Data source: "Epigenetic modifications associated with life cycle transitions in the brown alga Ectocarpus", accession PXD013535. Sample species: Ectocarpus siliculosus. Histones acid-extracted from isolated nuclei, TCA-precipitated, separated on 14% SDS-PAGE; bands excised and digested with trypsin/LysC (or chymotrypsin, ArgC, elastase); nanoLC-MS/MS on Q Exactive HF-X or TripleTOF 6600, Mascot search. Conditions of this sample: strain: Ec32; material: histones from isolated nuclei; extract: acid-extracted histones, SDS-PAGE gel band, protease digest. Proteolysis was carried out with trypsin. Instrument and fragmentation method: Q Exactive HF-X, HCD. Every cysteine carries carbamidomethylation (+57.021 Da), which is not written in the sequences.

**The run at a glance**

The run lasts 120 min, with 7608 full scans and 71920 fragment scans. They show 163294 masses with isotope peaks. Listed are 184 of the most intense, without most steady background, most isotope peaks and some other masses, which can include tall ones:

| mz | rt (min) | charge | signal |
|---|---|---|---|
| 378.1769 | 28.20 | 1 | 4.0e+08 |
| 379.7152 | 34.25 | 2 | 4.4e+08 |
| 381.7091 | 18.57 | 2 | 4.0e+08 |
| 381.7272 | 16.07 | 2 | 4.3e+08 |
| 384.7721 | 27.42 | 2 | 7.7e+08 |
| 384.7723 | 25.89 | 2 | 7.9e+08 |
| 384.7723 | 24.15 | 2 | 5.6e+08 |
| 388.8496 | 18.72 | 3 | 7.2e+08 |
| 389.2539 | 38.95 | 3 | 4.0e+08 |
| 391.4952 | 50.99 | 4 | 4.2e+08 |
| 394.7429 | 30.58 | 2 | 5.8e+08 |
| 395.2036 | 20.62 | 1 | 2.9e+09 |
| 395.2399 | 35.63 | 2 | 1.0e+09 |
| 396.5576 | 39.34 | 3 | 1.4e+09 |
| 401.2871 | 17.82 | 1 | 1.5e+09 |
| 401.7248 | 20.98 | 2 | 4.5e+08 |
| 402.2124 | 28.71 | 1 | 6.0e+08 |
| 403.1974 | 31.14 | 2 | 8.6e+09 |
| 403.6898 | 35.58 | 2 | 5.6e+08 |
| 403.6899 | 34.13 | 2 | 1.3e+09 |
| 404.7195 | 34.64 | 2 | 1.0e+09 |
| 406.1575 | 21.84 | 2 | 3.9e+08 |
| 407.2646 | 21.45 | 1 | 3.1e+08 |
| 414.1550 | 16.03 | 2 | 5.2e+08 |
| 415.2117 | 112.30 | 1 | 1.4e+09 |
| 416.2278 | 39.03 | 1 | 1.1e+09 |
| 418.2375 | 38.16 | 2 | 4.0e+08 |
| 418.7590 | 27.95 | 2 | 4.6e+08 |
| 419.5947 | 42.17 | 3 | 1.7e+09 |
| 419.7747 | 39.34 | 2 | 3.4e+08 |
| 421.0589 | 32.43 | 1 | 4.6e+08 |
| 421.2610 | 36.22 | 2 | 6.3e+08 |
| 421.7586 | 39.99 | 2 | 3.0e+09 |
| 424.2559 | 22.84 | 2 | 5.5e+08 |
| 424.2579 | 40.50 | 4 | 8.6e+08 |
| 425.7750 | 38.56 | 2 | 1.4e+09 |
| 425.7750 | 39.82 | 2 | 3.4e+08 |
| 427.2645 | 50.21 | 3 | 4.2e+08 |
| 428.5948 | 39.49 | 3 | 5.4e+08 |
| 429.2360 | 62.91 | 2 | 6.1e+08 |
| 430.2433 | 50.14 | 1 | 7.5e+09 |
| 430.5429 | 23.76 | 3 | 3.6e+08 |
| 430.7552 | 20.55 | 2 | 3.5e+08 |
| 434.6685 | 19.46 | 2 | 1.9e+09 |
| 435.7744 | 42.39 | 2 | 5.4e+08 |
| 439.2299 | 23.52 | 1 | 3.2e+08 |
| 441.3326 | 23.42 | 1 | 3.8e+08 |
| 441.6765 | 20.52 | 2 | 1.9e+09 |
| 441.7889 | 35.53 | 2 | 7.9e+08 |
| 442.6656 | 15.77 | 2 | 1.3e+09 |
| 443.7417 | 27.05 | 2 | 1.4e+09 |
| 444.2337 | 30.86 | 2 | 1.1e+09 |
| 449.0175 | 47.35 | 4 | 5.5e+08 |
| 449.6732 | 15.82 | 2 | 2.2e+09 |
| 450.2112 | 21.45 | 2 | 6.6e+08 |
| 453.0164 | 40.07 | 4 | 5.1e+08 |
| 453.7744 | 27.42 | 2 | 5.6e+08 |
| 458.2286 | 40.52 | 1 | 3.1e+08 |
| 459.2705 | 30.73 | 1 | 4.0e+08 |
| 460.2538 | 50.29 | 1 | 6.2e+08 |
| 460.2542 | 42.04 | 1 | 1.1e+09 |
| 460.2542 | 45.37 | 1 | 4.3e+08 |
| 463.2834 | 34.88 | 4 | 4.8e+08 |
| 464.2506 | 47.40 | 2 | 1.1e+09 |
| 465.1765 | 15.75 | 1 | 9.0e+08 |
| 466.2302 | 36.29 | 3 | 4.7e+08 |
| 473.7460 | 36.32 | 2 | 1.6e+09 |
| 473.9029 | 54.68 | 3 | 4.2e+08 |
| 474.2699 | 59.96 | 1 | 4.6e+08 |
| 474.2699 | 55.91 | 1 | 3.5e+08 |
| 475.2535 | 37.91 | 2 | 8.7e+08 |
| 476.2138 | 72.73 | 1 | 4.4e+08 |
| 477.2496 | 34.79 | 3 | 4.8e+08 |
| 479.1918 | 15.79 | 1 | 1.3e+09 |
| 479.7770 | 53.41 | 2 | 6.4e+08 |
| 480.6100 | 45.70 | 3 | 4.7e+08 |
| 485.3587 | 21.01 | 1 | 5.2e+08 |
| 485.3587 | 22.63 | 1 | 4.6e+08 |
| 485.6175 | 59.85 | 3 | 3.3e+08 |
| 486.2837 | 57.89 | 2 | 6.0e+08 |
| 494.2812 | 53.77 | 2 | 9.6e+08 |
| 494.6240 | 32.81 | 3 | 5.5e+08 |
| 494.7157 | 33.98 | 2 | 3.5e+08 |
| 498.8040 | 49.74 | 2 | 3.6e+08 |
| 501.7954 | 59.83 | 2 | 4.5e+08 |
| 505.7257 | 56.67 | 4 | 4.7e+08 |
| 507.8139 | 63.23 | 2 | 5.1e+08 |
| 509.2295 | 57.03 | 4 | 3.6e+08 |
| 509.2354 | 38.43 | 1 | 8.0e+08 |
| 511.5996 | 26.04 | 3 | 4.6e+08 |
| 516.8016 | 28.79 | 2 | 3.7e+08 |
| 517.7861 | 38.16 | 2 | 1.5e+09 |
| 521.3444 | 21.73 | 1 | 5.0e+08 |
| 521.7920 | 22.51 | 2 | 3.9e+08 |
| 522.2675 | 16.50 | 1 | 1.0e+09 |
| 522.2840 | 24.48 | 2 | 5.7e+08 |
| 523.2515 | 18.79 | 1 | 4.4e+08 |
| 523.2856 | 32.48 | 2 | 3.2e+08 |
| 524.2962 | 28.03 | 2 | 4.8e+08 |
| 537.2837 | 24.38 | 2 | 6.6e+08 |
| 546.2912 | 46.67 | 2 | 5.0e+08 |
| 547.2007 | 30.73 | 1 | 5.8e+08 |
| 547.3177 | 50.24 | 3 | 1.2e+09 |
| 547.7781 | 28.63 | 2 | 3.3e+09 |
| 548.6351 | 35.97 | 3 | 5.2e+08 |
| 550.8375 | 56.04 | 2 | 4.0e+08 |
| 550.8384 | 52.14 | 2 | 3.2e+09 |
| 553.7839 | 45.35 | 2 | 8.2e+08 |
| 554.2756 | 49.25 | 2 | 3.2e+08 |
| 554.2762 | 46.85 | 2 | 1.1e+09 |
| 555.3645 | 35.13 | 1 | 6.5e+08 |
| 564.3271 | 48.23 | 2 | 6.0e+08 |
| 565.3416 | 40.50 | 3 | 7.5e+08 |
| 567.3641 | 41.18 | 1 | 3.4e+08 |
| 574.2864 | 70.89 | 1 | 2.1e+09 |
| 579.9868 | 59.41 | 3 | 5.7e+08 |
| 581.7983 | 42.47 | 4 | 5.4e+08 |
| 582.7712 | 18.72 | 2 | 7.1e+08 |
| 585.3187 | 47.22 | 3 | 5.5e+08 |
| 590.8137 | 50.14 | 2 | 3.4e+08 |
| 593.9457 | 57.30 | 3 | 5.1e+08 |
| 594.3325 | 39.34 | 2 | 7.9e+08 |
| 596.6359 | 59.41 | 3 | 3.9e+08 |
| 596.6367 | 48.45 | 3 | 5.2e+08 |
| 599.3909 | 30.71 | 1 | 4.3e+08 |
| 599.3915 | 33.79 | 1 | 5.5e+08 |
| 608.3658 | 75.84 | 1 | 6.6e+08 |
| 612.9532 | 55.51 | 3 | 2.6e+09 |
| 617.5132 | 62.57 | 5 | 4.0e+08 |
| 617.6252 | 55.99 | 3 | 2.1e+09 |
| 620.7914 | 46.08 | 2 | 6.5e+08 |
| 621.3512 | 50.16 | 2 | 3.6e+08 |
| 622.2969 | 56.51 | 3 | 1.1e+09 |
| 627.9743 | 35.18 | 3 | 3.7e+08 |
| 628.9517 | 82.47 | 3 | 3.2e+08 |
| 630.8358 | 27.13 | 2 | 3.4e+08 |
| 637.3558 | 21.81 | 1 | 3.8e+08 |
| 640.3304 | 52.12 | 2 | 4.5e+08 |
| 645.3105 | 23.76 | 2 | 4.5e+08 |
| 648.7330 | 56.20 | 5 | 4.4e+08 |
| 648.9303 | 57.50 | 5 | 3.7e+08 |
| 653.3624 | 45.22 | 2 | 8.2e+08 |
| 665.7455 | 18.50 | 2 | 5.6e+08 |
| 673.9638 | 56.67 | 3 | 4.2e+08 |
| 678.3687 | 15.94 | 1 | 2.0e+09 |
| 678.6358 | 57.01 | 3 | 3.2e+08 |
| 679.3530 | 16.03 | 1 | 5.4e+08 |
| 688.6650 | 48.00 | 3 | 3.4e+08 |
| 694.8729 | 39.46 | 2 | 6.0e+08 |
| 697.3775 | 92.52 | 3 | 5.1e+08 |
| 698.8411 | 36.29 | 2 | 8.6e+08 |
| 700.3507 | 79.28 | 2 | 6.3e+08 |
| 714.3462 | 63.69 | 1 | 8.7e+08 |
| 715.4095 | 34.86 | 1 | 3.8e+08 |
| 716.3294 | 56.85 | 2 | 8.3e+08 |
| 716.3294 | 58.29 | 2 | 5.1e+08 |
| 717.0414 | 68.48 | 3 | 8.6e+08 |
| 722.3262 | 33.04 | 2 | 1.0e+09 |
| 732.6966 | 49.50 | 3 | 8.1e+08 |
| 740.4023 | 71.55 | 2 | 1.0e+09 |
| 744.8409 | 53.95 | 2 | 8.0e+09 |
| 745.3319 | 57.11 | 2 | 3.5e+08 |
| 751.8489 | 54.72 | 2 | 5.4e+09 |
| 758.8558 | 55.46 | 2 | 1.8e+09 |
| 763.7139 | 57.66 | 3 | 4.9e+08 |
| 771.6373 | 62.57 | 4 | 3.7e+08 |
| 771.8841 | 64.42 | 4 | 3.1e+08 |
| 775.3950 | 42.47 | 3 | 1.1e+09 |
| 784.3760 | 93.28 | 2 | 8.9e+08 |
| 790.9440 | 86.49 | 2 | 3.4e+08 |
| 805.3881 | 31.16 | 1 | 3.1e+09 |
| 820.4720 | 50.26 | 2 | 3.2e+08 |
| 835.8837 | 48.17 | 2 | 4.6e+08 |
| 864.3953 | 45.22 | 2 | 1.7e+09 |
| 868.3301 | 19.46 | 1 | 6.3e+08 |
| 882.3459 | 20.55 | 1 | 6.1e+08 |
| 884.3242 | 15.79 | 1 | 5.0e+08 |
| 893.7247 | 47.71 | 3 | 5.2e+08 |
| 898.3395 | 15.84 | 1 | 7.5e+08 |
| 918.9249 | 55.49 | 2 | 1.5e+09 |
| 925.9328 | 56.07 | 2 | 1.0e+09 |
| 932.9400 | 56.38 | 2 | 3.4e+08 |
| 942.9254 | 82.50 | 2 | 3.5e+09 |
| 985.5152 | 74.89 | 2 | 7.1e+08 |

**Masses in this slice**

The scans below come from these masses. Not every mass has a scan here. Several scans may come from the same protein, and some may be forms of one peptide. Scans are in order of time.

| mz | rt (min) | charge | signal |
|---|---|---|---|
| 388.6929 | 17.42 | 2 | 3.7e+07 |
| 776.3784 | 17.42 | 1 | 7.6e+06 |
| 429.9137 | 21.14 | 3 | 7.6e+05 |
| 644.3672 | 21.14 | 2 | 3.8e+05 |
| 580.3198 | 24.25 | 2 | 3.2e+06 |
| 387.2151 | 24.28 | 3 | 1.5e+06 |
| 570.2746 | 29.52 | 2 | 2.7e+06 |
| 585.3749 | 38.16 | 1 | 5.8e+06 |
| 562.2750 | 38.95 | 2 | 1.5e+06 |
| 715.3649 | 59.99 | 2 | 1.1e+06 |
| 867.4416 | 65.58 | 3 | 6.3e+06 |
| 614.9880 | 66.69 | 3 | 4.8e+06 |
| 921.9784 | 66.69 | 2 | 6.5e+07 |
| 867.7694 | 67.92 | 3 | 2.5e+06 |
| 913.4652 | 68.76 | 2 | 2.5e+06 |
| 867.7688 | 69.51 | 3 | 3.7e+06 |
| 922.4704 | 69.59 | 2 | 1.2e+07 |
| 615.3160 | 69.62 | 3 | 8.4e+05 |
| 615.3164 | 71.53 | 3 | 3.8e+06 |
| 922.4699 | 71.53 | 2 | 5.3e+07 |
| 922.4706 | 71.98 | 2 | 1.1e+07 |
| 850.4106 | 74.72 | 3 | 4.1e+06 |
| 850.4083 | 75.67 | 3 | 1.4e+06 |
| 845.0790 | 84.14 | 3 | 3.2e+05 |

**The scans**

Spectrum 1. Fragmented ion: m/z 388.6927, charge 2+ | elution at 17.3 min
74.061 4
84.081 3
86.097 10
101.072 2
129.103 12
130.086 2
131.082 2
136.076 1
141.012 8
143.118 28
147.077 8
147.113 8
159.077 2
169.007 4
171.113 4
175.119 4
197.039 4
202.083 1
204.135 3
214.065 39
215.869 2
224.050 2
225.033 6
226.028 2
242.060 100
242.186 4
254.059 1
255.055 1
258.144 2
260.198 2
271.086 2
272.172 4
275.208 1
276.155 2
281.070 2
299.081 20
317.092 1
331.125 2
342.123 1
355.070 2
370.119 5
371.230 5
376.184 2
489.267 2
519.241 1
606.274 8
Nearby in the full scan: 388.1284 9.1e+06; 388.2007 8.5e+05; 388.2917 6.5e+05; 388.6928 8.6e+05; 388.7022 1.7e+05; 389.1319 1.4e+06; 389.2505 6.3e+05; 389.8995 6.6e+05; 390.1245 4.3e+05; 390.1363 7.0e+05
Assigned peaks: K-NH3 immonium (84.081); L/I immonium (86.097); y1-H2O (129.103); y1-NH3 (130.086); a2 (143.118); y1 (147.113); b2 (171.113); b3 (258.144); y2 (276.155); internal SNE (331.125); y4 (519.241); y5 (606.274)
Sequence: GLSNEEK [good]

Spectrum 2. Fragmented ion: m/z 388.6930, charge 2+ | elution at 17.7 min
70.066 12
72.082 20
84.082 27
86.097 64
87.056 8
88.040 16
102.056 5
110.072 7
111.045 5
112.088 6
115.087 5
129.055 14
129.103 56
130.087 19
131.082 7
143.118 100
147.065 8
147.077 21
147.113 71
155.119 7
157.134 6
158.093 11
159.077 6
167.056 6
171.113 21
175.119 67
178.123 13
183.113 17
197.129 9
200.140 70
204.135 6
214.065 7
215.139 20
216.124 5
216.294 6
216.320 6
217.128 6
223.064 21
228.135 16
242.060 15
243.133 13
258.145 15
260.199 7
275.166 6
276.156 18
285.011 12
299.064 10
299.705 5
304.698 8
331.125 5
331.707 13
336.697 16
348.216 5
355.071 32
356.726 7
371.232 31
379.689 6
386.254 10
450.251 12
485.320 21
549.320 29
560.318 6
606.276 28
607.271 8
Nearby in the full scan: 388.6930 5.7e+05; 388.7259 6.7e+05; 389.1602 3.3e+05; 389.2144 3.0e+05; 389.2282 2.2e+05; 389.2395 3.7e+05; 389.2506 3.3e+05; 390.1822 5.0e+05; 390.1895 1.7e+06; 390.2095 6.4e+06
Same precursor as scan 1 and at about the same time. Shared peaks include that scan's b2, b3, y1, y2 and y5.
Assigned peaks: K-NH3 immonium (84.082); L/I immonium (86.097); N immonium (87.056); E immonium (102.056); y1-H2O (129.103); y1-NH3 (130.087); a2 (143.118); y1 (147.113); b2 (171.113); b3 (258.145); y2 (276.156); internal SNE (331.125); precursor-H2O^2 (379.689); y5 (606.276)
Sequence: GLSNEEK [fair]

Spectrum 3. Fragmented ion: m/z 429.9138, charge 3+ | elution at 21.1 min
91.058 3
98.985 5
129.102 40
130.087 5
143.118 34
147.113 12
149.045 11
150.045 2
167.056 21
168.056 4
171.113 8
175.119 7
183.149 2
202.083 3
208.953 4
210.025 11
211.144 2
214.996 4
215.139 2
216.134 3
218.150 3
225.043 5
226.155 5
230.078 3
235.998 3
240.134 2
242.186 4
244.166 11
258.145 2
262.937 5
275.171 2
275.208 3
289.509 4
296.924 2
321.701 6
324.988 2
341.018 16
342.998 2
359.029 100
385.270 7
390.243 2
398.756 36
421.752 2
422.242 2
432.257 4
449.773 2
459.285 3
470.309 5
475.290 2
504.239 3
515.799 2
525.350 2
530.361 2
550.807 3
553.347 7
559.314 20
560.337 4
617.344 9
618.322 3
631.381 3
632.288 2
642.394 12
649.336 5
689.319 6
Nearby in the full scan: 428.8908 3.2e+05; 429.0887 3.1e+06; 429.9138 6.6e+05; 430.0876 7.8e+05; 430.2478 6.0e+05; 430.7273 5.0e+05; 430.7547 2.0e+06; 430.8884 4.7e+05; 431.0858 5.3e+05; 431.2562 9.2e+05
Compared with scan 1, the neutral mass is about 511.35 Da heavier. Recurring here: scan 1's b2, b3 and y1.
Assigned peaks: y1-H2O (129.102); y1-NH3 (130.087); a2 (143.118); y1 (147.113); b2 (171.113); b3-H2O (240.134); b3 (258.145); y2 (275.208); y8-H2O^2 (449.773); y9^2 (515.799); y10-NH3^2 (550.807); y10^2 (559.314)
Sequence: GLSNEEKAAIKK [good]

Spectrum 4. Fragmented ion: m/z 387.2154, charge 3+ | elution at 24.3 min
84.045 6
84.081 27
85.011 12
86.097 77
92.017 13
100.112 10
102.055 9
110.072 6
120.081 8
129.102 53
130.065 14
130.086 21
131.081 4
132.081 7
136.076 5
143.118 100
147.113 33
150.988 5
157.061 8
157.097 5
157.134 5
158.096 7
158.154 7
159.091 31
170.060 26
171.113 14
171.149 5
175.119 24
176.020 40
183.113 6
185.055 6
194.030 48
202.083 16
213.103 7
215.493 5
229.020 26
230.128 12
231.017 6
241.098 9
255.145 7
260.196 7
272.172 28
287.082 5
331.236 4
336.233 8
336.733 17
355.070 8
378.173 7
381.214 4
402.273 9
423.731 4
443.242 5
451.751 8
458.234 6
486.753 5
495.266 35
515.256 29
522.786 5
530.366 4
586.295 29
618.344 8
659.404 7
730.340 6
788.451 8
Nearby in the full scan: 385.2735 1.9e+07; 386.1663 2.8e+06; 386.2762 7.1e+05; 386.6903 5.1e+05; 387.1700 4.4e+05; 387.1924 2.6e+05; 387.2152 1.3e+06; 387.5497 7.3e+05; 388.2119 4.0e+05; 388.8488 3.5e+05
Relative to scan 3, this peptide measures about 128.10 Da lighter. Recurring here: scan 3's b2 and y1. Moved by the same mass, divided by the ion's charge: that scan's y9^2 to 451.751 (y8^2 here), y10^2 to 495.266 (y9^2 here).
Assigned peaks: E-H2O immonium (84.045); K-NH3 immonium (84.081); L/I immonium (86.097); E immonium (102.055); y1-H2O (129.102); y1-NH3 (130.086); a2 (143.118); y1 (147.113); b2 (171.113); y2 (260.196); y3 (331.236); precursor-H2O^3 (381.214); y4 (402.273); y8-NH3^2 (443.242); y8^2 (451.751); y9-NH3^2 (486.753); y9^2 (495.266); y5 (530.366); y6 (659.404); y7 (788.451)
Sequence: GLSNEEKAAIK [firm]

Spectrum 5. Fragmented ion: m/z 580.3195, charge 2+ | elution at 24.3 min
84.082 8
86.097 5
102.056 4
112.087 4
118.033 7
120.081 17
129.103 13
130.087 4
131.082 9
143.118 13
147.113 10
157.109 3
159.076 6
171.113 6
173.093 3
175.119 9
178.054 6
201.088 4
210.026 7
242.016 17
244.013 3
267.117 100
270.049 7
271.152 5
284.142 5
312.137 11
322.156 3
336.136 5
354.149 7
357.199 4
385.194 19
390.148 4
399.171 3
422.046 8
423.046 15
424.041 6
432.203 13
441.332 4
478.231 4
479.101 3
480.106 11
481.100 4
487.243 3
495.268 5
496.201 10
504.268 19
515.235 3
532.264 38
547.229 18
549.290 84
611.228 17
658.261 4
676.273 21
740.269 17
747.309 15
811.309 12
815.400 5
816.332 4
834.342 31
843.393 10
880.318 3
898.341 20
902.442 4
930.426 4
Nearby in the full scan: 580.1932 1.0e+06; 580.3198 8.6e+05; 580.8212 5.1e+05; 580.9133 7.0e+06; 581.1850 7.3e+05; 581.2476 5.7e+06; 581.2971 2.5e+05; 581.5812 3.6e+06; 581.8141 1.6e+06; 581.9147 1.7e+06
Same neutral mass as scan 4, in a different charge state and at about the same time. The peaks in common include that scan's b2, y1 and y9^2.
Assigned peaks: K-NH3 immonium (84.082); L/I immonium (86.097); E immonium (102.056); y1-H2O (129.103); y1-NH3 (130.087); a2 (143.118); y1 (147.113); b2 (171.113); y9^2 (495.268)
Sequence: GLSNEEKAAIK [tentative]

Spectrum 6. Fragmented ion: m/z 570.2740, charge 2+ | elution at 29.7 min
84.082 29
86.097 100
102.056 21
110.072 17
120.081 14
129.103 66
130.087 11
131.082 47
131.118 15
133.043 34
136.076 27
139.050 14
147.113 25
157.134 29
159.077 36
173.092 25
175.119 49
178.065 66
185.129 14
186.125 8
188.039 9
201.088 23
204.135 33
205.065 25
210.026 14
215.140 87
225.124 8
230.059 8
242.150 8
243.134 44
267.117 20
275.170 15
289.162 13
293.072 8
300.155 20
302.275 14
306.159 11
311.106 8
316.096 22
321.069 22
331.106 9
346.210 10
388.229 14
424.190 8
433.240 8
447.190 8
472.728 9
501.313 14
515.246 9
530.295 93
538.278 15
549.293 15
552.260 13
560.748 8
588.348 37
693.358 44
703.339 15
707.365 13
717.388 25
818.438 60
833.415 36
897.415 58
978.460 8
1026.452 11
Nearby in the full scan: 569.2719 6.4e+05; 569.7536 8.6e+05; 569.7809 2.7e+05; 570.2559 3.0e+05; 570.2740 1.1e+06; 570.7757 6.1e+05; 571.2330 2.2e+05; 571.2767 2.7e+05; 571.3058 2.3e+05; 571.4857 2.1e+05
Assigned peaks: K-NH3 immonium (84.082); L/I immonium (86.097); y1-H2O (129.103); y1-NH3 (130.087); Y immonium (136.076); y1 (147.113); y2-H2O (186.125); y2 (204.135); a2 (215.140); b2-H2O (225.124); b2 (243.134); y3 (275.170); b3 (300.155); y4 (346.210); y5 (433.240); b4 (447.190); y6 (530.295); precursor-CH4SO^2 (538.278); y7 (693.358); y9-CH4SO (833.415); y9 (897.415); y10 (1026.452)
Sequence: LQ[Deamidated]GM[Oxidation]YPSAAGK [firm]

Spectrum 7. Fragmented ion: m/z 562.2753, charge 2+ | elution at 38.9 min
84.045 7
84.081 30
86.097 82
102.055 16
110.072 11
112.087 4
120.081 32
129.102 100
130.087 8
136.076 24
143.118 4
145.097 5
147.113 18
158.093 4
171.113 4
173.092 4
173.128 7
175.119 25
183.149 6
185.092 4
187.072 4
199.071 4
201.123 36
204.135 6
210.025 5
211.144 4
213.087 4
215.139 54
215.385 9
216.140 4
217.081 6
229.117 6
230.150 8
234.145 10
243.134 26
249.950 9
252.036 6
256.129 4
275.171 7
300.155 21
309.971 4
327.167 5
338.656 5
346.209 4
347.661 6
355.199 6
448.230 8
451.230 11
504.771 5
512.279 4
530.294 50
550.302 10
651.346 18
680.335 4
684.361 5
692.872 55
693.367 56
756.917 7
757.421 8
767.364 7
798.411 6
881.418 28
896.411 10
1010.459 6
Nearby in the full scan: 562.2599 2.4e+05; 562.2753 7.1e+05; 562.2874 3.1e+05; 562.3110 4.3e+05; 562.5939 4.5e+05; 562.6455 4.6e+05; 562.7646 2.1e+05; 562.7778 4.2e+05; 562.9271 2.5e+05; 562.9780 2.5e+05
Relative to scan 6, the neutral mass is about 16.00 Da lighter. The peaks in common include that scan's b2, b3, y1, y2, y3, y4 and y6. Moved by the same mass: scan 6's y9 to 881.418, y10 to 1010.459.
Assigned peaks: K-NH3 immonium (84.081); L/I immonium (86.097); y1-H2O (129.102); y1-NH3 (130.087); Y immonium (136.076); y1 (147.113); internal PS (185.092); internal Q[Deamidated]G (187.072); y2 (204.135); a2 (215.139); b2 (243.134); internal PSA (256.129); y3 (275.171); b3 (300.155); internal PSAA (327.167); y4 (346.209); y6-H2O (512.279); y6 (530.294); y9 (881.418); y10 (1010.459)
Sequence: LQ[Deamidated]GMYPSAAGK [firm]

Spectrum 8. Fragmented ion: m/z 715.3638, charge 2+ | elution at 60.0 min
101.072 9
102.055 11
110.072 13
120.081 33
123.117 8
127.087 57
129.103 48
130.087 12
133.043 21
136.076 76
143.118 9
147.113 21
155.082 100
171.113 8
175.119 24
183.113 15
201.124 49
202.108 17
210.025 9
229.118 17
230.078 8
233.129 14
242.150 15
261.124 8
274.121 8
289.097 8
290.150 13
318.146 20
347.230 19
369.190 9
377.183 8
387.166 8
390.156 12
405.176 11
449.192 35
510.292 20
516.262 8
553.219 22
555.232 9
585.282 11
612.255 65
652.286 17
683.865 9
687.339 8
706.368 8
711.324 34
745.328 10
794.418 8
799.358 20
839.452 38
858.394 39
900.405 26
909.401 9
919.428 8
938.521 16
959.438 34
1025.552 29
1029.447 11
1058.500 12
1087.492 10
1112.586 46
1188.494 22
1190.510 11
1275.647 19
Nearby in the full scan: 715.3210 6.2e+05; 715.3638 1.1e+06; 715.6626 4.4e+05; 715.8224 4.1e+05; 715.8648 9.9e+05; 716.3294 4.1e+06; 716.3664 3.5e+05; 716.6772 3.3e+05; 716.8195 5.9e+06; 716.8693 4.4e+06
Assigned peaks: E immonium (102.055); a2 (127.087); y1-H2O (129.103); y1-NH3 (130.087); Y immonium (136.076); y1 (147.113); b2 (155.082); a3 (290.150); b3 (318.146); y3 (347.230); a4 (377.183); b4-H2O (387.166); b4 (405.176); y4 (510.292); y7 (839.452); y8 (938.521); y9 (1025.552); y10 (1112.586); y11 (1275.647)
Sequence: GPYSSVSEIYSIK [firm]

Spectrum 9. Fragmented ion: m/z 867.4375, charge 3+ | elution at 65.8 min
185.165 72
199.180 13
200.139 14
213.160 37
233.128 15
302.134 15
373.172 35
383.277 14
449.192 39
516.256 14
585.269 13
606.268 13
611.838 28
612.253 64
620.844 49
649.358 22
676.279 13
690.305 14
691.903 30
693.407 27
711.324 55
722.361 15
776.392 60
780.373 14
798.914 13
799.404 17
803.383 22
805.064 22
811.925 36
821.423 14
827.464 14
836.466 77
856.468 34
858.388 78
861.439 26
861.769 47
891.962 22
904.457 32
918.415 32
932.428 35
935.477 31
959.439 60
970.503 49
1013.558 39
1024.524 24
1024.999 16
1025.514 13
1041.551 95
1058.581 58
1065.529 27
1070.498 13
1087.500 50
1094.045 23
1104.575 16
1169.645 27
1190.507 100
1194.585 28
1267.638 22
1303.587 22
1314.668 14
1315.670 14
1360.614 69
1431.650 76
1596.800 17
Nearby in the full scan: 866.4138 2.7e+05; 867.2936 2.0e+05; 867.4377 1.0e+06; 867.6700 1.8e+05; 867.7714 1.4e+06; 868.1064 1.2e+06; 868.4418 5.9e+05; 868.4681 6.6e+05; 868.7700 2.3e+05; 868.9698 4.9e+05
Assigned peaks: a2 (185.165); b2 (213.160); y5 (606.268); y7 (776.392); y14^2 (798.914); precursor-H2O^3 (861.439); precursor-NH3^3 (861.769); y16^2 (891.962); y8 (904.457); y17^2 (935.477); b20^2 (1041.551); y19^2 (1065.529); y20^2 (1094.045); y10 (1104.575); y22^2 (1194.585); y11 (1267.638); b13-H2O (1315.670); y14 (1596.800)
Sequence: IVSNGPYSSVSEIYSIKGLSNEEK [firm]

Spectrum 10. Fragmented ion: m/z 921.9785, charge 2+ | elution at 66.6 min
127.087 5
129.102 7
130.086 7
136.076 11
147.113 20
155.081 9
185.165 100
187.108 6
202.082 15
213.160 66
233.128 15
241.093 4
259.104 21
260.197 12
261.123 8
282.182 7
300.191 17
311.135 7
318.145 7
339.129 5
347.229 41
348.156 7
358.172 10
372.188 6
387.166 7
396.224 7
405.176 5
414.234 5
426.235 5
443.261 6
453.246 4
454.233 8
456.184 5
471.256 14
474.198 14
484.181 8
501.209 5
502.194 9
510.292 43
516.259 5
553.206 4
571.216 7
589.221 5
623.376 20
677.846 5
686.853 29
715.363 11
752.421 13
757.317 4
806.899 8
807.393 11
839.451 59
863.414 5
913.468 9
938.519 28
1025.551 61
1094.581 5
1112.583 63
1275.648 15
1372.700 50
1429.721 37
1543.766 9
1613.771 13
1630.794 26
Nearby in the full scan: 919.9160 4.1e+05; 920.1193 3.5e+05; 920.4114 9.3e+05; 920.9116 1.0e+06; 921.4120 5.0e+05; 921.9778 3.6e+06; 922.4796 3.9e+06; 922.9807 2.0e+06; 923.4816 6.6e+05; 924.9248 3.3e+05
Relative to scan 8, the neutral mass is about 413.23 Da heavier. Shared peaks include that scan's y1, y3, y4, y7, y8, y9, y10 and y11.
Assigned peaks: internal GP-CO (127.087); y1-H2O (129.102); y1-NH3 (130.086); Y immonium (136.076); y1 (147.113); internal GP (155.081); a2 (185.165); internal VS (187.108); internal SN (202.082); b2 (213.160); internal PY-CO (233.128); internal SNG-H2O (241.093); internal SNG (259.104); y2 (260.197); internal PY (261.123); b3-H2O (282.182); b3 (300.191); internal GPY (318.145); y3 (347.229); internal PYS (348.156); internal VSNG (358.172); b4-H2O (396.224); internal GPYS (405.176); b4 (414.234); a5 (443.261); b5-H2O (453.246); b5-NH3 (454.233); b5 (471.256); y4 (510.292); y5 (623.376); y12-H2O^2 (677.846); y12^2 (686.853); y13^2 (715.363); y6 (752.421); y15-H2O^2 (806.899); y15-NH3^2 (807.393); y7 (839.451); precursor-NH3^2 (913.468); y8 (938.519); y9 (1025.551); y10-H2O (1094.581); y10 (1112.583); y11 (1275.648); y12 (1372.700); y13 (1429.721); y14 (1543.766); y15-NH3 (1613.771); y15 (1630.794)
Sequence: IVSNGPYSSVSEIYSIK [firm]

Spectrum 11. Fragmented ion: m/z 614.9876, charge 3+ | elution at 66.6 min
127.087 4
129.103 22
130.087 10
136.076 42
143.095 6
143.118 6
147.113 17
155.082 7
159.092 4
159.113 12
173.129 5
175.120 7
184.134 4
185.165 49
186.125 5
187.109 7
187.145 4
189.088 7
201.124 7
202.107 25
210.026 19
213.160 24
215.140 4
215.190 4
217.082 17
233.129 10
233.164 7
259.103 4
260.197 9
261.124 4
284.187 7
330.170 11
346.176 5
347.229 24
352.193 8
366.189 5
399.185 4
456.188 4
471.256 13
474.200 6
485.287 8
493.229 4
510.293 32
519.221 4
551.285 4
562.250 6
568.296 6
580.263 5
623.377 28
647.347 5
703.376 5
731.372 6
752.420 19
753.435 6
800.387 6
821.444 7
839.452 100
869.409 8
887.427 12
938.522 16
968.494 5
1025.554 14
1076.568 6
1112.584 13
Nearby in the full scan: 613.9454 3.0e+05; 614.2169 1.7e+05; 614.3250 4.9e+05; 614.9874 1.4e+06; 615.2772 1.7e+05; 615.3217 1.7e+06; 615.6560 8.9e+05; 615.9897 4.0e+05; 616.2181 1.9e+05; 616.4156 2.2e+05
Same neutral mass as scan 10, in a different charge state and at about the same time. Recurring here: scan 10's y3, y4, y5, y6, y7, y8, y9 and y10.
Assigned peaks: internal GP-CO (127.087); y1-H2O (129.103); y1-NH3 (130.087); Y immonium (136.076); y1 (147.113); internal GP (155.082); internal VS-CO (159.113); internal SI-CO (173.129); a2 (185.165); internal VS (187.109); internal SE-CO (189.088); internal SI (201.124); b2 (213.160); internal SE (217.082); internal PY-CO (233.129); internal SNG (259.103); y2 (260.197); internal PY (261.124); y3 (347.229); b5 (471.256); internal SEIY (493.229); y4 (510.293); b6-NH3 (551.285); y5 (623.377); a7 (703.376); b7 (731.372); y6 (752.420); b8-H2O (800.387); y7-H2O (821.444); y7 (839.452); b9-H2O (887.427); y8 (938.522); y9 (1025.554); y10 (1112.584)
Sequence: IVSNGPYSSVSEIYSIK [firm]

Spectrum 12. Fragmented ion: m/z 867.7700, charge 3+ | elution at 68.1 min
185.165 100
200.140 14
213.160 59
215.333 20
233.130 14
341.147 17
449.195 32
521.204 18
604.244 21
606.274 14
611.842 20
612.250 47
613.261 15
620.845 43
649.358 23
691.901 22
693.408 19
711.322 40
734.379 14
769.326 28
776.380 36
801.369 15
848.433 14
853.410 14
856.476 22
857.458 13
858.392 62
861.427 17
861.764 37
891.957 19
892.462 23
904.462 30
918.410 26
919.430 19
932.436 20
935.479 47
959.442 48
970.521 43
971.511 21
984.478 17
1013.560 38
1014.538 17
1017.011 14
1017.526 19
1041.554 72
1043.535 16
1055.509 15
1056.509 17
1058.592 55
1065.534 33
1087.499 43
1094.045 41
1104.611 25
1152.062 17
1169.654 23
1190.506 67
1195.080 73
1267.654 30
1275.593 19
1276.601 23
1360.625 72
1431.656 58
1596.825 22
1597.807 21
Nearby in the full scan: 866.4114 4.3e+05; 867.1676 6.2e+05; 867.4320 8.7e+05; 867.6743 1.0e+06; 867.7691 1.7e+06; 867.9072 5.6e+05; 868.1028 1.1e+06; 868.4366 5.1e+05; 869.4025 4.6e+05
Against scan 9, this peptide measures about 1.00 Da heavier. Recurring here: that scan's y5, y7, y11, y14, y16^2, y17^2, y19^2 and y20^2. Moved by the same mass, divided by the ion's charge: scan 9's y22^2 to 1195.080.
Assigned peaks: a2 (185.165); b2 (213.160); y5 (606.274); y7 (776.380); b8-H2O (801.369); precursor-H2O^3 (861.764); y16^2 (891.957); y16^2 isotope (892.462); y17^2 (935.479); y18^2 (1017.011); y19^2 (1065.534); y20^2 (1094.045); y22^2 (1195.080); y11 (1267.654); y14 (1596.825)
Sequence: IVSN[Deamidated]GPYSSVSEIYSIKGLSNEEK [good]

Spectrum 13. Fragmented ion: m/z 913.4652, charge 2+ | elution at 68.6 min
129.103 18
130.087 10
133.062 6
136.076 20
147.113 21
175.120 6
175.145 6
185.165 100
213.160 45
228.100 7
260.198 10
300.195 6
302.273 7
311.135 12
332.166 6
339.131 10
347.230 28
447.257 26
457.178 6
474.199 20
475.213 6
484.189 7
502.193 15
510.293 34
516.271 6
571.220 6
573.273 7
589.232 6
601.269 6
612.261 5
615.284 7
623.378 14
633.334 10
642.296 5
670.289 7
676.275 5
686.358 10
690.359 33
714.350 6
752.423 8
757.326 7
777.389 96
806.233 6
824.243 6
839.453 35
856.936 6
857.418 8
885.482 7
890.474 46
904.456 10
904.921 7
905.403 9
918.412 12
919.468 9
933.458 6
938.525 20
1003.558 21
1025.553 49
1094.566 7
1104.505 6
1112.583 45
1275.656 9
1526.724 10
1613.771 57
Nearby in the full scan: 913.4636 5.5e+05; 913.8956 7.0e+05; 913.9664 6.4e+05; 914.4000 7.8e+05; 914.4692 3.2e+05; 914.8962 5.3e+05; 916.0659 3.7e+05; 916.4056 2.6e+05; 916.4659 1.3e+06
Compared with scan 11, the neutral mass is about 17.03 Da lighter. Recurring here: that scan's y3, y4, y5, y6, y7, y8, y9 and y10. Shifted by that mass: scan 11's b7 to 714.350.
Assigned peaks: y1-H2O (129.103); y1-NH3 (130.087); Y immonium (136.076); y1 (147.113); a2 (185.165); b2 (213.160); y2 (260.198); b3 (300.195); internal SN[Ammonia-loss]GP (339.131); y3 (347.230); y4 (510.293); y5 (623.378); a7 (686.358); b7 (714.350); y6 (752.423); y7 (839.453); precursor-H2O^2 (904.456); y8 (938.525); y9 (1025.553); y10-H2O (1094.566); y10 (1112.583); y11 (1275.656); y15 (1613.771)
Sequence: IVSN[Ammonia-loss]GPYSSVSEIYSIK [fair]

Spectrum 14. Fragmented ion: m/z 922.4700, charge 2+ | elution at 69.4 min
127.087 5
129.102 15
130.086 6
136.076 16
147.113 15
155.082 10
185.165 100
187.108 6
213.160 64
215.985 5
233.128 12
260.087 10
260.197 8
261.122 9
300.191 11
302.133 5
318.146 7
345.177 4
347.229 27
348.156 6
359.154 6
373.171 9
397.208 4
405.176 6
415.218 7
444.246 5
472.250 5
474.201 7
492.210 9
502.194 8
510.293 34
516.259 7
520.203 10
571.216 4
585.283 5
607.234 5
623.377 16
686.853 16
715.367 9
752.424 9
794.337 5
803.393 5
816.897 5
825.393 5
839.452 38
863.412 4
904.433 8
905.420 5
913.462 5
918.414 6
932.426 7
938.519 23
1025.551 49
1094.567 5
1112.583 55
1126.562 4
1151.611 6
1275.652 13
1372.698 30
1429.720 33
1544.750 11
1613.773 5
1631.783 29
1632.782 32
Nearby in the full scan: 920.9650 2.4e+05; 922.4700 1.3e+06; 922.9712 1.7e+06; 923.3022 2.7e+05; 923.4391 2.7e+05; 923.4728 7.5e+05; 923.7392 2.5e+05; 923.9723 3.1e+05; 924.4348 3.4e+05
Against scan 10, the neutral mass is about 0.98 Da heavier. Recurring here: scan 10's y8, y9, y10, y11, y12, y12^2, y13 and y13^2. Shifted by that mass: that scan's b4 to 415.218, y14 to 1544.750, y15 to 1631.783.
Assigned peaks: internal GP-CO (127.087); y1-H2O (129.102); y1-NH3 (130.086); Y immonium (136.076); y1 (147.113); internal GP (155.082); a2 (185.165); internal VS (187.108); b2 (213.160); internal PY-CO (233.128); internal SN[Deamidated]G (260.087); y2 (260.197); internal PY (261.122); b3 (300.191); internal VSN[Deamidated] (302.133); internal GPY (318.146); y3 (347.229); internal PYS (348.156); internal VSN[Deamidated]G (359.154); b4-H2O (397.208); internal GPYS (405.176); b4 (415.218); y4 (510.293); y5 (623.377); y12^2 (686.853); y13^2 (715.367); y6 (752.424); y7 (839.452); precursor-H2O^2 (913.462); y8 (938.519); y9 (1025.551); y10-H2O (1094.567); y10 (1112.583); y11 (1275.652); y12 (1372.698); y13 (1429.720); y14 (1544.750); y15-H2O (1613.773); y15 (1631.783); y15 isotope (1632.782)
Sequence: IVSN[Deamidated]GPYSSVSEIYSIK [firm]

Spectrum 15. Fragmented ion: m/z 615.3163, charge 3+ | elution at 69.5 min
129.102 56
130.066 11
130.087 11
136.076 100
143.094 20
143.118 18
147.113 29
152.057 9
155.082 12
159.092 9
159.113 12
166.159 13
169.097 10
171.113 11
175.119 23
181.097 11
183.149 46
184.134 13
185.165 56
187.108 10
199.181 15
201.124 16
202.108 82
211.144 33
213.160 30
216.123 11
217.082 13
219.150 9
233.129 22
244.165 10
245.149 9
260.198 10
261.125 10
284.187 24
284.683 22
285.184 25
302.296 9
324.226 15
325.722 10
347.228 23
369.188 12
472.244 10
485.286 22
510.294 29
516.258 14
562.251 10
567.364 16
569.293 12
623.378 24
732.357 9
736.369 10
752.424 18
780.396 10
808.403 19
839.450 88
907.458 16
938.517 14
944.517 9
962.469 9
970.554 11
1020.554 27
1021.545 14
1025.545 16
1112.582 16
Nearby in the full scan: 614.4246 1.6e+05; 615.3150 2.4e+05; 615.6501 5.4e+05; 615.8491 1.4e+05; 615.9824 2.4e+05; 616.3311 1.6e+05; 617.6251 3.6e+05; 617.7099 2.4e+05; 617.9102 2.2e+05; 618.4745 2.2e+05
Same neutral mass as scan 14, in a different charge state and at about the same time. Recurring here: scan 14's y3, y4, y5, y6, y7, y8, y9 and y10.
Assigned peaks: y1-H2O (129.102); y1-NH3 (130.087); Y immonium (136.076); y1 (147.113); a2 (185.165); b2 (213.160); y2 (260.198); y3 (347.228); b5 (472.244); y4 (510.294); b6 (569.293); y5 (623.378); b7 (732.357); y6 (752.424); y7 (839.450); y8 (938.517); y9 (1025.545); y10 (1112.582)
Sequence: IVSN[Deamidated]GPYSSVSEIYSIK [good]

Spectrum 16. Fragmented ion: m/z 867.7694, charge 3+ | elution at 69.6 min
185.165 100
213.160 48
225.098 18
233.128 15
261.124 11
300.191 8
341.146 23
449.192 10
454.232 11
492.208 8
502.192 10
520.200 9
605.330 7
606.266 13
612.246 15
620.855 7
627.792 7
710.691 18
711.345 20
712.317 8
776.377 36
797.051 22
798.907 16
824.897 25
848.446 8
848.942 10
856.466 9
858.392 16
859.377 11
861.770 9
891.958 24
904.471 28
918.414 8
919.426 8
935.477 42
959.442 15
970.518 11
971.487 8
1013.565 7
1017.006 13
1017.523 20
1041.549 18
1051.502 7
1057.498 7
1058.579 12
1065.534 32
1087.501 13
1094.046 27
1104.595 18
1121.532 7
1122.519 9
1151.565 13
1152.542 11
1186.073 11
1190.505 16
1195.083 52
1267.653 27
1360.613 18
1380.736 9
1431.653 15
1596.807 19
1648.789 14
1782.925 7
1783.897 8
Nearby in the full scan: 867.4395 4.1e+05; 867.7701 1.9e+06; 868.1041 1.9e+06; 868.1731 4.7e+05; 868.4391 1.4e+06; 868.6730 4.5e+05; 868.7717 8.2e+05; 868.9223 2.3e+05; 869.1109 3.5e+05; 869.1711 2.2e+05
The same precursor as scan 12, but 2 min later. Recurring here: scan 12's y11, y14, y16^2, y17^2, y18^2, y19^2, y20^2 and y22^2.
Assigned peaks: a2 (185.165); b2 (213.160); internal PY-CO (233.128); internal PY (261.124); b3 (300.191); b5-H2O (454.232); y5 (606.266); y7 (776.377); y22^3 (797.051); y14^2 (798.907); y15^2 (848.446); y15^2 isotope (848.942); precursor-H2O^3 (861.770); y16^2 (891.958); y8 (904.471); y17^2 (935.477); y18^2 (1017.006); y19^2 (1065.534); y20^2 (1094.046); y10 (1104.595); y21^2 (1151.565); y22-H2O^2 (1186.073); y22^2 (1195.083); y11 (1267.653); y12 (1380.736); y14 (1596.807); y16 (1782.925)
Sequence: IVSN[Deamidated]GPYSSVSEIYSIKGLSNEEK [firm]

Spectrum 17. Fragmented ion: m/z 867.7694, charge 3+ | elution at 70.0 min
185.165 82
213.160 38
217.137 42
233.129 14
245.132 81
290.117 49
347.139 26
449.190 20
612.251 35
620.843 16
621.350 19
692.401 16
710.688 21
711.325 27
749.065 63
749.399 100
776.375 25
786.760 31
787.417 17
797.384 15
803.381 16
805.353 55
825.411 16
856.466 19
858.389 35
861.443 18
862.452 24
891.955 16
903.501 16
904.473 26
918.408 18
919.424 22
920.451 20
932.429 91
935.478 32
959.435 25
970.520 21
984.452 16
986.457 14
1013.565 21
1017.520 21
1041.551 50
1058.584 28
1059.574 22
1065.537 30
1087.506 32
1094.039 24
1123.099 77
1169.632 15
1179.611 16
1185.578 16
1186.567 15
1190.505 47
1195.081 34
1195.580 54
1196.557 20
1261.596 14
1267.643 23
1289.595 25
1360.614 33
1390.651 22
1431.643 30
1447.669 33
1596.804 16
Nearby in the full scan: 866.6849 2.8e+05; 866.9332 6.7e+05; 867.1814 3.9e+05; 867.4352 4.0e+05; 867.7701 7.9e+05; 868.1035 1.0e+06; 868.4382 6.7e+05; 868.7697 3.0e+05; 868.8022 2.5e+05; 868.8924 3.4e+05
The same precursor as scan 16 and at about the same time. Recurring here: that scan's y8, y11, y14, y16^2, y17^2, y19^2, y20^2 and y22^2.
Assigned peaks: a2 (185.165); b2 (213.160); y7 (776.375); y16^2 (891.955); y8 (904.473); y17^2 (935.478); y19^2 (1065.537); y20^2 (1094.039); y22-NH3^2 (1186.567); y22^2 (1195.081); y22^2 isotope (1195.580); y11 (1267.643); y14 (1596.804)
Sequence: IVSN[Deamidated]GPYSSVSEIYSIKGLSNEEK [good]

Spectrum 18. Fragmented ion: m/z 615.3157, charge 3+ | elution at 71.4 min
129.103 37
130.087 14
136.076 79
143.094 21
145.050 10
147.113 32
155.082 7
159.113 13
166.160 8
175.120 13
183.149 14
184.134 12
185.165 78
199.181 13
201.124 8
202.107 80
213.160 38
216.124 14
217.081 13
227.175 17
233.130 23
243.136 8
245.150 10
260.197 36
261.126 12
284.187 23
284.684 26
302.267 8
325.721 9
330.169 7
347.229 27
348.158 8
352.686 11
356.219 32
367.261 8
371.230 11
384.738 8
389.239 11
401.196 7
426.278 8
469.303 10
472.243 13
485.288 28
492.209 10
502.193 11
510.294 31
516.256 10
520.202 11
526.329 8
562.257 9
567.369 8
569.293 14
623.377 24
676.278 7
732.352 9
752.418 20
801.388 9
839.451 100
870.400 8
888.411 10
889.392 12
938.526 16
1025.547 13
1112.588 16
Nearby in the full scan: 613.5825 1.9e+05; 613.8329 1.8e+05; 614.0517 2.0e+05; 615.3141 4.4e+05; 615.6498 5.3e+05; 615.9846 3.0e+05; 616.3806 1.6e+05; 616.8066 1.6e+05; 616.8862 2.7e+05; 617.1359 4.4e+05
The same neutral mass as scan 14, at another charge, but 2 min later. Recurring here: scan 14's y3, y4, y5, y6, y7, y8, y9 and y10.
Assigned peaks: y1-H2O (129.103); y1-NH3 (130.087); Y immonium (136.076); y1 (147.113); internal GP (155.082); a2 (185.165); internal SI (201.124); b2 (213.160); internal SE (217.081); internal PY-CO (233.130); internal EI (243.136); y2 (260.197); internal PY (261.126); internal SEI (330.169); y3 (347.229); internal PYS (348.158); b5 (472.243); y4 (510.294); b6 (569.293); y5 (623.377); b7 (732.352); y6 (752.418); y7 (839.451); b9-H2O (888.411); b9-NH3 (889.392); y8 (938.526); y9 (1025.547); y10 (1112.588)
Sequence: IVSN[Deamidated]GPYSSVSEIYSIK [good]

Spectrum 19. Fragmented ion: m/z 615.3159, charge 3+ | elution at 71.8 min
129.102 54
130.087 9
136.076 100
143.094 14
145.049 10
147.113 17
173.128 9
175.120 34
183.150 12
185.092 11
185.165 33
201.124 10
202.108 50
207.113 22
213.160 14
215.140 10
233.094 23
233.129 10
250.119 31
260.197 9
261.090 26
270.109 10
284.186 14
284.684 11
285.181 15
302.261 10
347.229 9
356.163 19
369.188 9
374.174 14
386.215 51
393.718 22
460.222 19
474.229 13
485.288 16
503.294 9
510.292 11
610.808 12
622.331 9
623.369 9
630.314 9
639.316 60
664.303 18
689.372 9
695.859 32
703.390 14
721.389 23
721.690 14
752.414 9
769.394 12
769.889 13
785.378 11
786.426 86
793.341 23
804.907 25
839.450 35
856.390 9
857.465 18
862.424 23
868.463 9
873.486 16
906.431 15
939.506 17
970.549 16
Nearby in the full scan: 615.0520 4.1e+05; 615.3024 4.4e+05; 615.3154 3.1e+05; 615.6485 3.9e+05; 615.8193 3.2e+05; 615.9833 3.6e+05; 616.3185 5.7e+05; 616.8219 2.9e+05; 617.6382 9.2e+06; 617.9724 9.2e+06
The same neutral mass as scan 14, at another charge, but 2 min later. The peaks in common include that scan's b2, y1, y2, y3, y4, y5, y6 and y7.
Assigned peaks: y1-H2O (129.102); y1-NH3 (130.087); Y immonium (136.076); y1 (147.113); a2 (185.165); b2 (213.160); y2 (260.197); internal N[Deamidated]GP (270.109); y3 (347.229); y4 (510.292); y5 (623.369); y6 (752.414); y7 (839.450); b9 (906.431)
Sequence: IVSN[Deamidated]GPYSSVSEIYSIK [good]

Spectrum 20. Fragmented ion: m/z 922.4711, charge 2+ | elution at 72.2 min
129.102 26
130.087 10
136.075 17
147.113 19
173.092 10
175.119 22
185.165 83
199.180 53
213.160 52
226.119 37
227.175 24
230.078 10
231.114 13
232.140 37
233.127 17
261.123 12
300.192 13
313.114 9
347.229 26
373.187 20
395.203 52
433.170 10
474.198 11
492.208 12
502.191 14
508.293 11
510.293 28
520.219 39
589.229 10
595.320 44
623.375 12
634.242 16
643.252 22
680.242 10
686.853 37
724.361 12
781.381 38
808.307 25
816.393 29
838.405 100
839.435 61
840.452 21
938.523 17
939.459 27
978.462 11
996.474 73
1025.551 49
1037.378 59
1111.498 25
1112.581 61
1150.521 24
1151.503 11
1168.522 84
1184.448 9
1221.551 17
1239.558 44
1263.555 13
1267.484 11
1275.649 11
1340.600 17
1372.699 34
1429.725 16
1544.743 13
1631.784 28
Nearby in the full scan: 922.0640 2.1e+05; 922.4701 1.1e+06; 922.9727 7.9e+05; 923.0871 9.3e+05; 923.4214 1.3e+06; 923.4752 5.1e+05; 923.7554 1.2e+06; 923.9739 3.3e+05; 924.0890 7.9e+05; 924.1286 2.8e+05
Same neutral mass as scan 15, in a different charge state, but 3 min later. Recurring here: scan 15's b2, y1, y3, y4, y5, y8, y9 and y10.
Assigned peaks: y1-H2O (129.102); y1-NH3 (130.087); Y immonium (136.075); y1 (147.113); a2 (185.165); b2 (213.160); b3 (300.192); y3 (347.229); internal N[Deamidated]GPY (433.170); y4 (510.293); y5 (623.375); y12^2 (686.853); y15^2 (816.393); y8 (938.523); y9 (1025.551); y10 (1112.581); y11 (1275.649); y12 (1372.699); y13 (1429.725); y14 (1544.743); y15 (1631.784)
Sequence: IVSN[Deamidated]GPYSSVSEIYSIK [firm]

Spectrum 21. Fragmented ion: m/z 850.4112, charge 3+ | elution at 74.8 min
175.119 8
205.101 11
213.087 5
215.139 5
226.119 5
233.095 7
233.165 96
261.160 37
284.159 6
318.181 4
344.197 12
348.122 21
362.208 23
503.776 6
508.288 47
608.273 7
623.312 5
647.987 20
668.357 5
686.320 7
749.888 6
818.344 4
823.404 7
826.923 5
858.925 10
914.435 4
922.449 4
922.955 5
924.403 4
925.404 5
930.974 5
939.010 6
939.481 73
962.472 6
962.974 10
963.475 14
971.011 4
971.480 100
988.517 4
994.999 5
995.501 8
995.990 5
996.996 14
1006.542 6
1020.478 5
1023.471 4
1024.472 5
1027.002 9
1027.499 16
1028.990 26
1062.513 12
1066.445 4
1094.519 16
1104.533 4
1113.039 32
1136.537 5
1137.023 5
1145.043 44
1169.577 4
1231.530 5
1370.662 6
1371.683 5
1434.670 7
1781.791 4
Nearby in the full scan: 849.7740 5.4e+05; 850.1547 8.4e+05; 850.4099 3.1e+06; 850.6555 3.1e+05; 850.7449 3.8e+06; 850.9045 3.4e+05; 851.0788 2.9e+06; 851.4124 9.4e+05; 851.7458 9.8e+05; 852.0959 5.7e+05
Assigned peaks: y1 (175.119); internal TM-CO (205.101); internal DP (213.087); internal IT (215.139); internal PQ (226.119); internal TM (233.095); a2 (233.165); b2 (261.160); b3-H2O (344.197); internal TMD (348.122); b3 (362.208); y8^2 (503.776); y4 (508.288); b5 (608.273); y5 (623.312); y11^2 (668.357); y12^2 (749.888); y13^2 (823.404); y14-CH4SO^2 (826.923); y14^2 (858.925); y15-NH3^2 (914.435); y15^2 (922.955); y16-CH4SO^2 (939.481); y16-H2O^2 (962.472); y16-NH3^2 (962.974); y16-NH3^2 isotope (963.475); y16^2 (971.480); y17-CH4SO^2 (996.996); y8 (1006.542); y17-NH3^2 (1020.478); y17^2 (1028.990); y18-CH4SO^2 (1062.513); y18^2 (1094.519); y9-NH3 (1104.533); y19-CH4SO^2 (1113.039); y19^2 (1145.043)
Sequence: FITMDPQAM[Oxidation]YTIDRINN[Deamidated]GLYR [firm]

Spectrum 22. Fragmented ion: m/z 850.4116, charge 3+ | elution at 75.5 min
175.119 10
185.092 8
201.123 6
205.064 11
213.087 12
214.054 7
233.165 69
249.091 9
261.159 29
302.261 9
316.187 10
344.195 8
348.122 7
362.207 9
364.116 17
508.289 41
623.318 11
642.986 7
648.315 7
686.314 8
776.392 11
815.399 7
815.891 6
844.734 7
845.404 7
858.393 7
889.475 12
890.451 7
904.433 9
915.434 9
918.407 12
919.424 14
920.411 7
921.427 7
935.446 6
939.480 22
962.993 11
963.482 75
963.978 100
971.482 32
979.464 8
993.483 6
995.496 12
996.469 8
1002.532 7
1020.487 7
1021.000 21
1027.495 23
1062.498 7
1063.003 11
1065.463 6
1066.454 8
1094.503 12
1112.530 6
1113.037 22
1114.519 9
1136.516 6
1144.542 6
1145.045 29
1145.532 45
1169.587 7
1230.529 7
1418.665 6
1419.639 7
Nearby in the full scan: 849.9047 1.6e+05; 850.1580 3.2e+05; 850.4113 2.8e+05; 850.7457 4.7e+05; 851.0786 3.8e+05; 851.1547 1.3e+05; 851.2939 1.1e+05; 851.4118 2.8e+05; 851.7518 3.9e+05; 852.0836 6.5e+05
The same precursor as scan 21. A modification may sit on another residue here, which would move the fragments between the two sites. Recurring here: that scan's b2, b3, y1, y4, y5, y18^2 and y19^2.
Assigned peaks: y1 (175.119); a2 (233.165); b2 (261.159); b3-H2O (344.195); b3 (362.207); internal TM[Oxidation]D (364.116); y4 (508.289); y5 (623.318); y13^2 (815.399); precursor-NH3^3 (844.734); b8 (920.411); y16^2 (963.482); y16^2 isotope (963.978); y17^2 (1021.000); y18^2 (1094.503); y19-CH4SO^2 (1113.037); y19-NH3^2 (1136.516); y19^2 (1145.045)
Sequence: FITM[Oxidation]DPQAMYTIDRINN[Deamidated]GLYR [good]

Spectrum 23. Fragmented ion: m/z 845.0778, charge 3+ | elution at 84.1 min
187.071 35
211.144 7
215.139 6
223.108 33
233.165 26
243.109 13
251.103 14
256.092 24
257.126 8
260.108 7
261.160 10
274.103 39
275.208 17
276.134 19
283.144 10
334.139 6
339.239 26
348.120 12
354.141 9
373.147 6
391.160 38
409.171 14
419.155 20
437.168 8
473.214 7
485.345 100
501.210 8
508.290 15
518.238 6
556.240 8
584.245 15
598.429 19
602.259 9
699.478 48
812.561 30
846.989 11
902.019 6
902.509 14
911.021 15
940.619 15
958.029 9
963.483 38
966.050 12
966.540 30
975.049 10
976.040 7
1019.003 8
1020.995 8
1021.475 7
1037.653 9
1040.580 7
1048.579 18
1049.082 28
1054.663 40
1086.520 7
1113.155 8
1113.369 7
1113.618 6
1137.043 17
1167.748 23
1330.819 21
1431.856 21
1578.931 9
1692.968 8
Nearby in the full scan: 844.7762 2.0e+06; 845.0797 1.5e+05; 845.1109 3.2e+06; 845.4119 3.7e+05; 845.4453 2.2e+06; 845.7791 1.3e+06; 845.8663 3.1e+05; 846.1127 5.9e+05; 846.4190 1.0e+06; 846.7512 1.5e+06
Against scan 21, this peptide measures about 16.00 Da lighter. The peaks in common include that scan's b2 and y4. Moved by the same mass, divided by the ion's charge: that scan's y16^2 to 963.483, y17^2 to 1020.995, y18^2 to 1086.520, y19^2 to 1137.043.
Assigned peaks: a2 (233.165); b2 (261.160); y4 (508.290); y16^2 (963.483); y17^2 (1020.995); y18^2 (1086.520); y19^2 (1137.043)
Sequence: FITMDPQAMYTIDRINN[Deamidated]GLYR [fair]

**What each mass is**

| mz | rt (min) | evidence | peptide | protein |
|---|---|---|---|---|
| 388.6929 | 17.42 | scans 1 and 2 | GLSNEEK | PSB |
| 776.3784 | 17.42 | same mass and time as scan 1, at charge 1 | GLSNEEK | PSB |
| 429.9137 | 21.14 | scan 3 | GLSNEEKAAIKK | PSB |
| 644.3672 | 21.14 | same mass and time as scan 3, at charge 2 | GLSNEEKAAIKK | PSB |
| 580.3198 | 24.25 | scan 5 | GLSNEEKAAIK (uncertain) | PSB, if the peptide is right |
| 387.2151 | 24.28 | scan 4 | GLSNEEKAAIK | PSB |
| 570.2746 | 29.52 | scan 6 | LQ[Deamidated]GM[Oxidation]YPSAAGK | PSB |
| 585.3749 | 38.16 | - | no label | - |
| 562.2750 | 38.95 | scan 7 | LQ[Deamidated]GMYPSAAGK | PSB |
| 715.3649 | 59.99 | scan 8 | GPYSSVSEIYSIK | PSB |
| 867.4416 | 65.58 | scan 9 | IVSNGPYSSVSEIYSIKGLSNEEK | PSB |
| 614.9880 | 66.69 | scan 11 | IVSNGPYSSVSEIYSIK | PSB |
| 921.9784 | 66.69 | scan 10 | IVSNGPYSSVSEIYSIK | PSB |
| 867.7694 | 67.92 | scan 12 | IVSN[Deamidated]GPYSSVSEIYSIKGLSNEEK | PSB |
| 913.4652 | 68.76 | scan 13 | IVSN[Ammonia-loss]GPYSSVSEIYSIK (uncertain) | PSB, if the peptide is right |
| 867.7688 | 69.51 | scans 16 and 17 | IVSN[Deamidated]GPYSSVSEIYSIKGLSNEEK | PSB |
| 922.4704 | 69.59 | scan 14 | IVSN[Deamidated]GPYSSVSEIYSIK | PSB |
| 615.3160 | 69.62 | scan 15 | IVSN[Deamidated]GPYSSVSEIYSIK | PSB |
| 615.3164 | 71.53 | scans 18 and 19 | IVSN[Deamidated]GPYSSVSEIYSIK | PSB |
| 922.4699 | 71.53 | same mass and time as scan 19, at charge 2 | IVSN[Deamidated]GPYSSVSEIYSIK | PSB |
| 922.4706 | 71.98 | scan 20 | IVSN[Deamidated]GPYSSVSEIYSIK | PSB |
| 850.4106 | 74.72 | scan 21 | FITMDPQAM[Oxidation]YTIDRINN[Deamidated]GLYR | PSB |
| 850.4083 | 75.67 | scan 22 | FITM[Oxidation]DPQAMYTIDRINN[Deamidated]GLYR | PSB |
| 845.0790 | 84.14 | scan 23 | FITMDPQAMYTIDRINN[Deamidated]GLYR (uncertain) | PSB, if the peptide is right |

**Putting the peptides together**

- Scans 1, 3, 4, 6, 7, 8, 9, 10, 11, 12, 14, 15, 16, 17, 18, 19, 20, 21 and 22: 8 peptides of Photosystem II 12 kDa extrinsic protein (PSB, D7G9E0). These scans cover residues 94-133 and 138-158 of its 158 residues. Scans 2, 5, 13 and 23 may belong here too.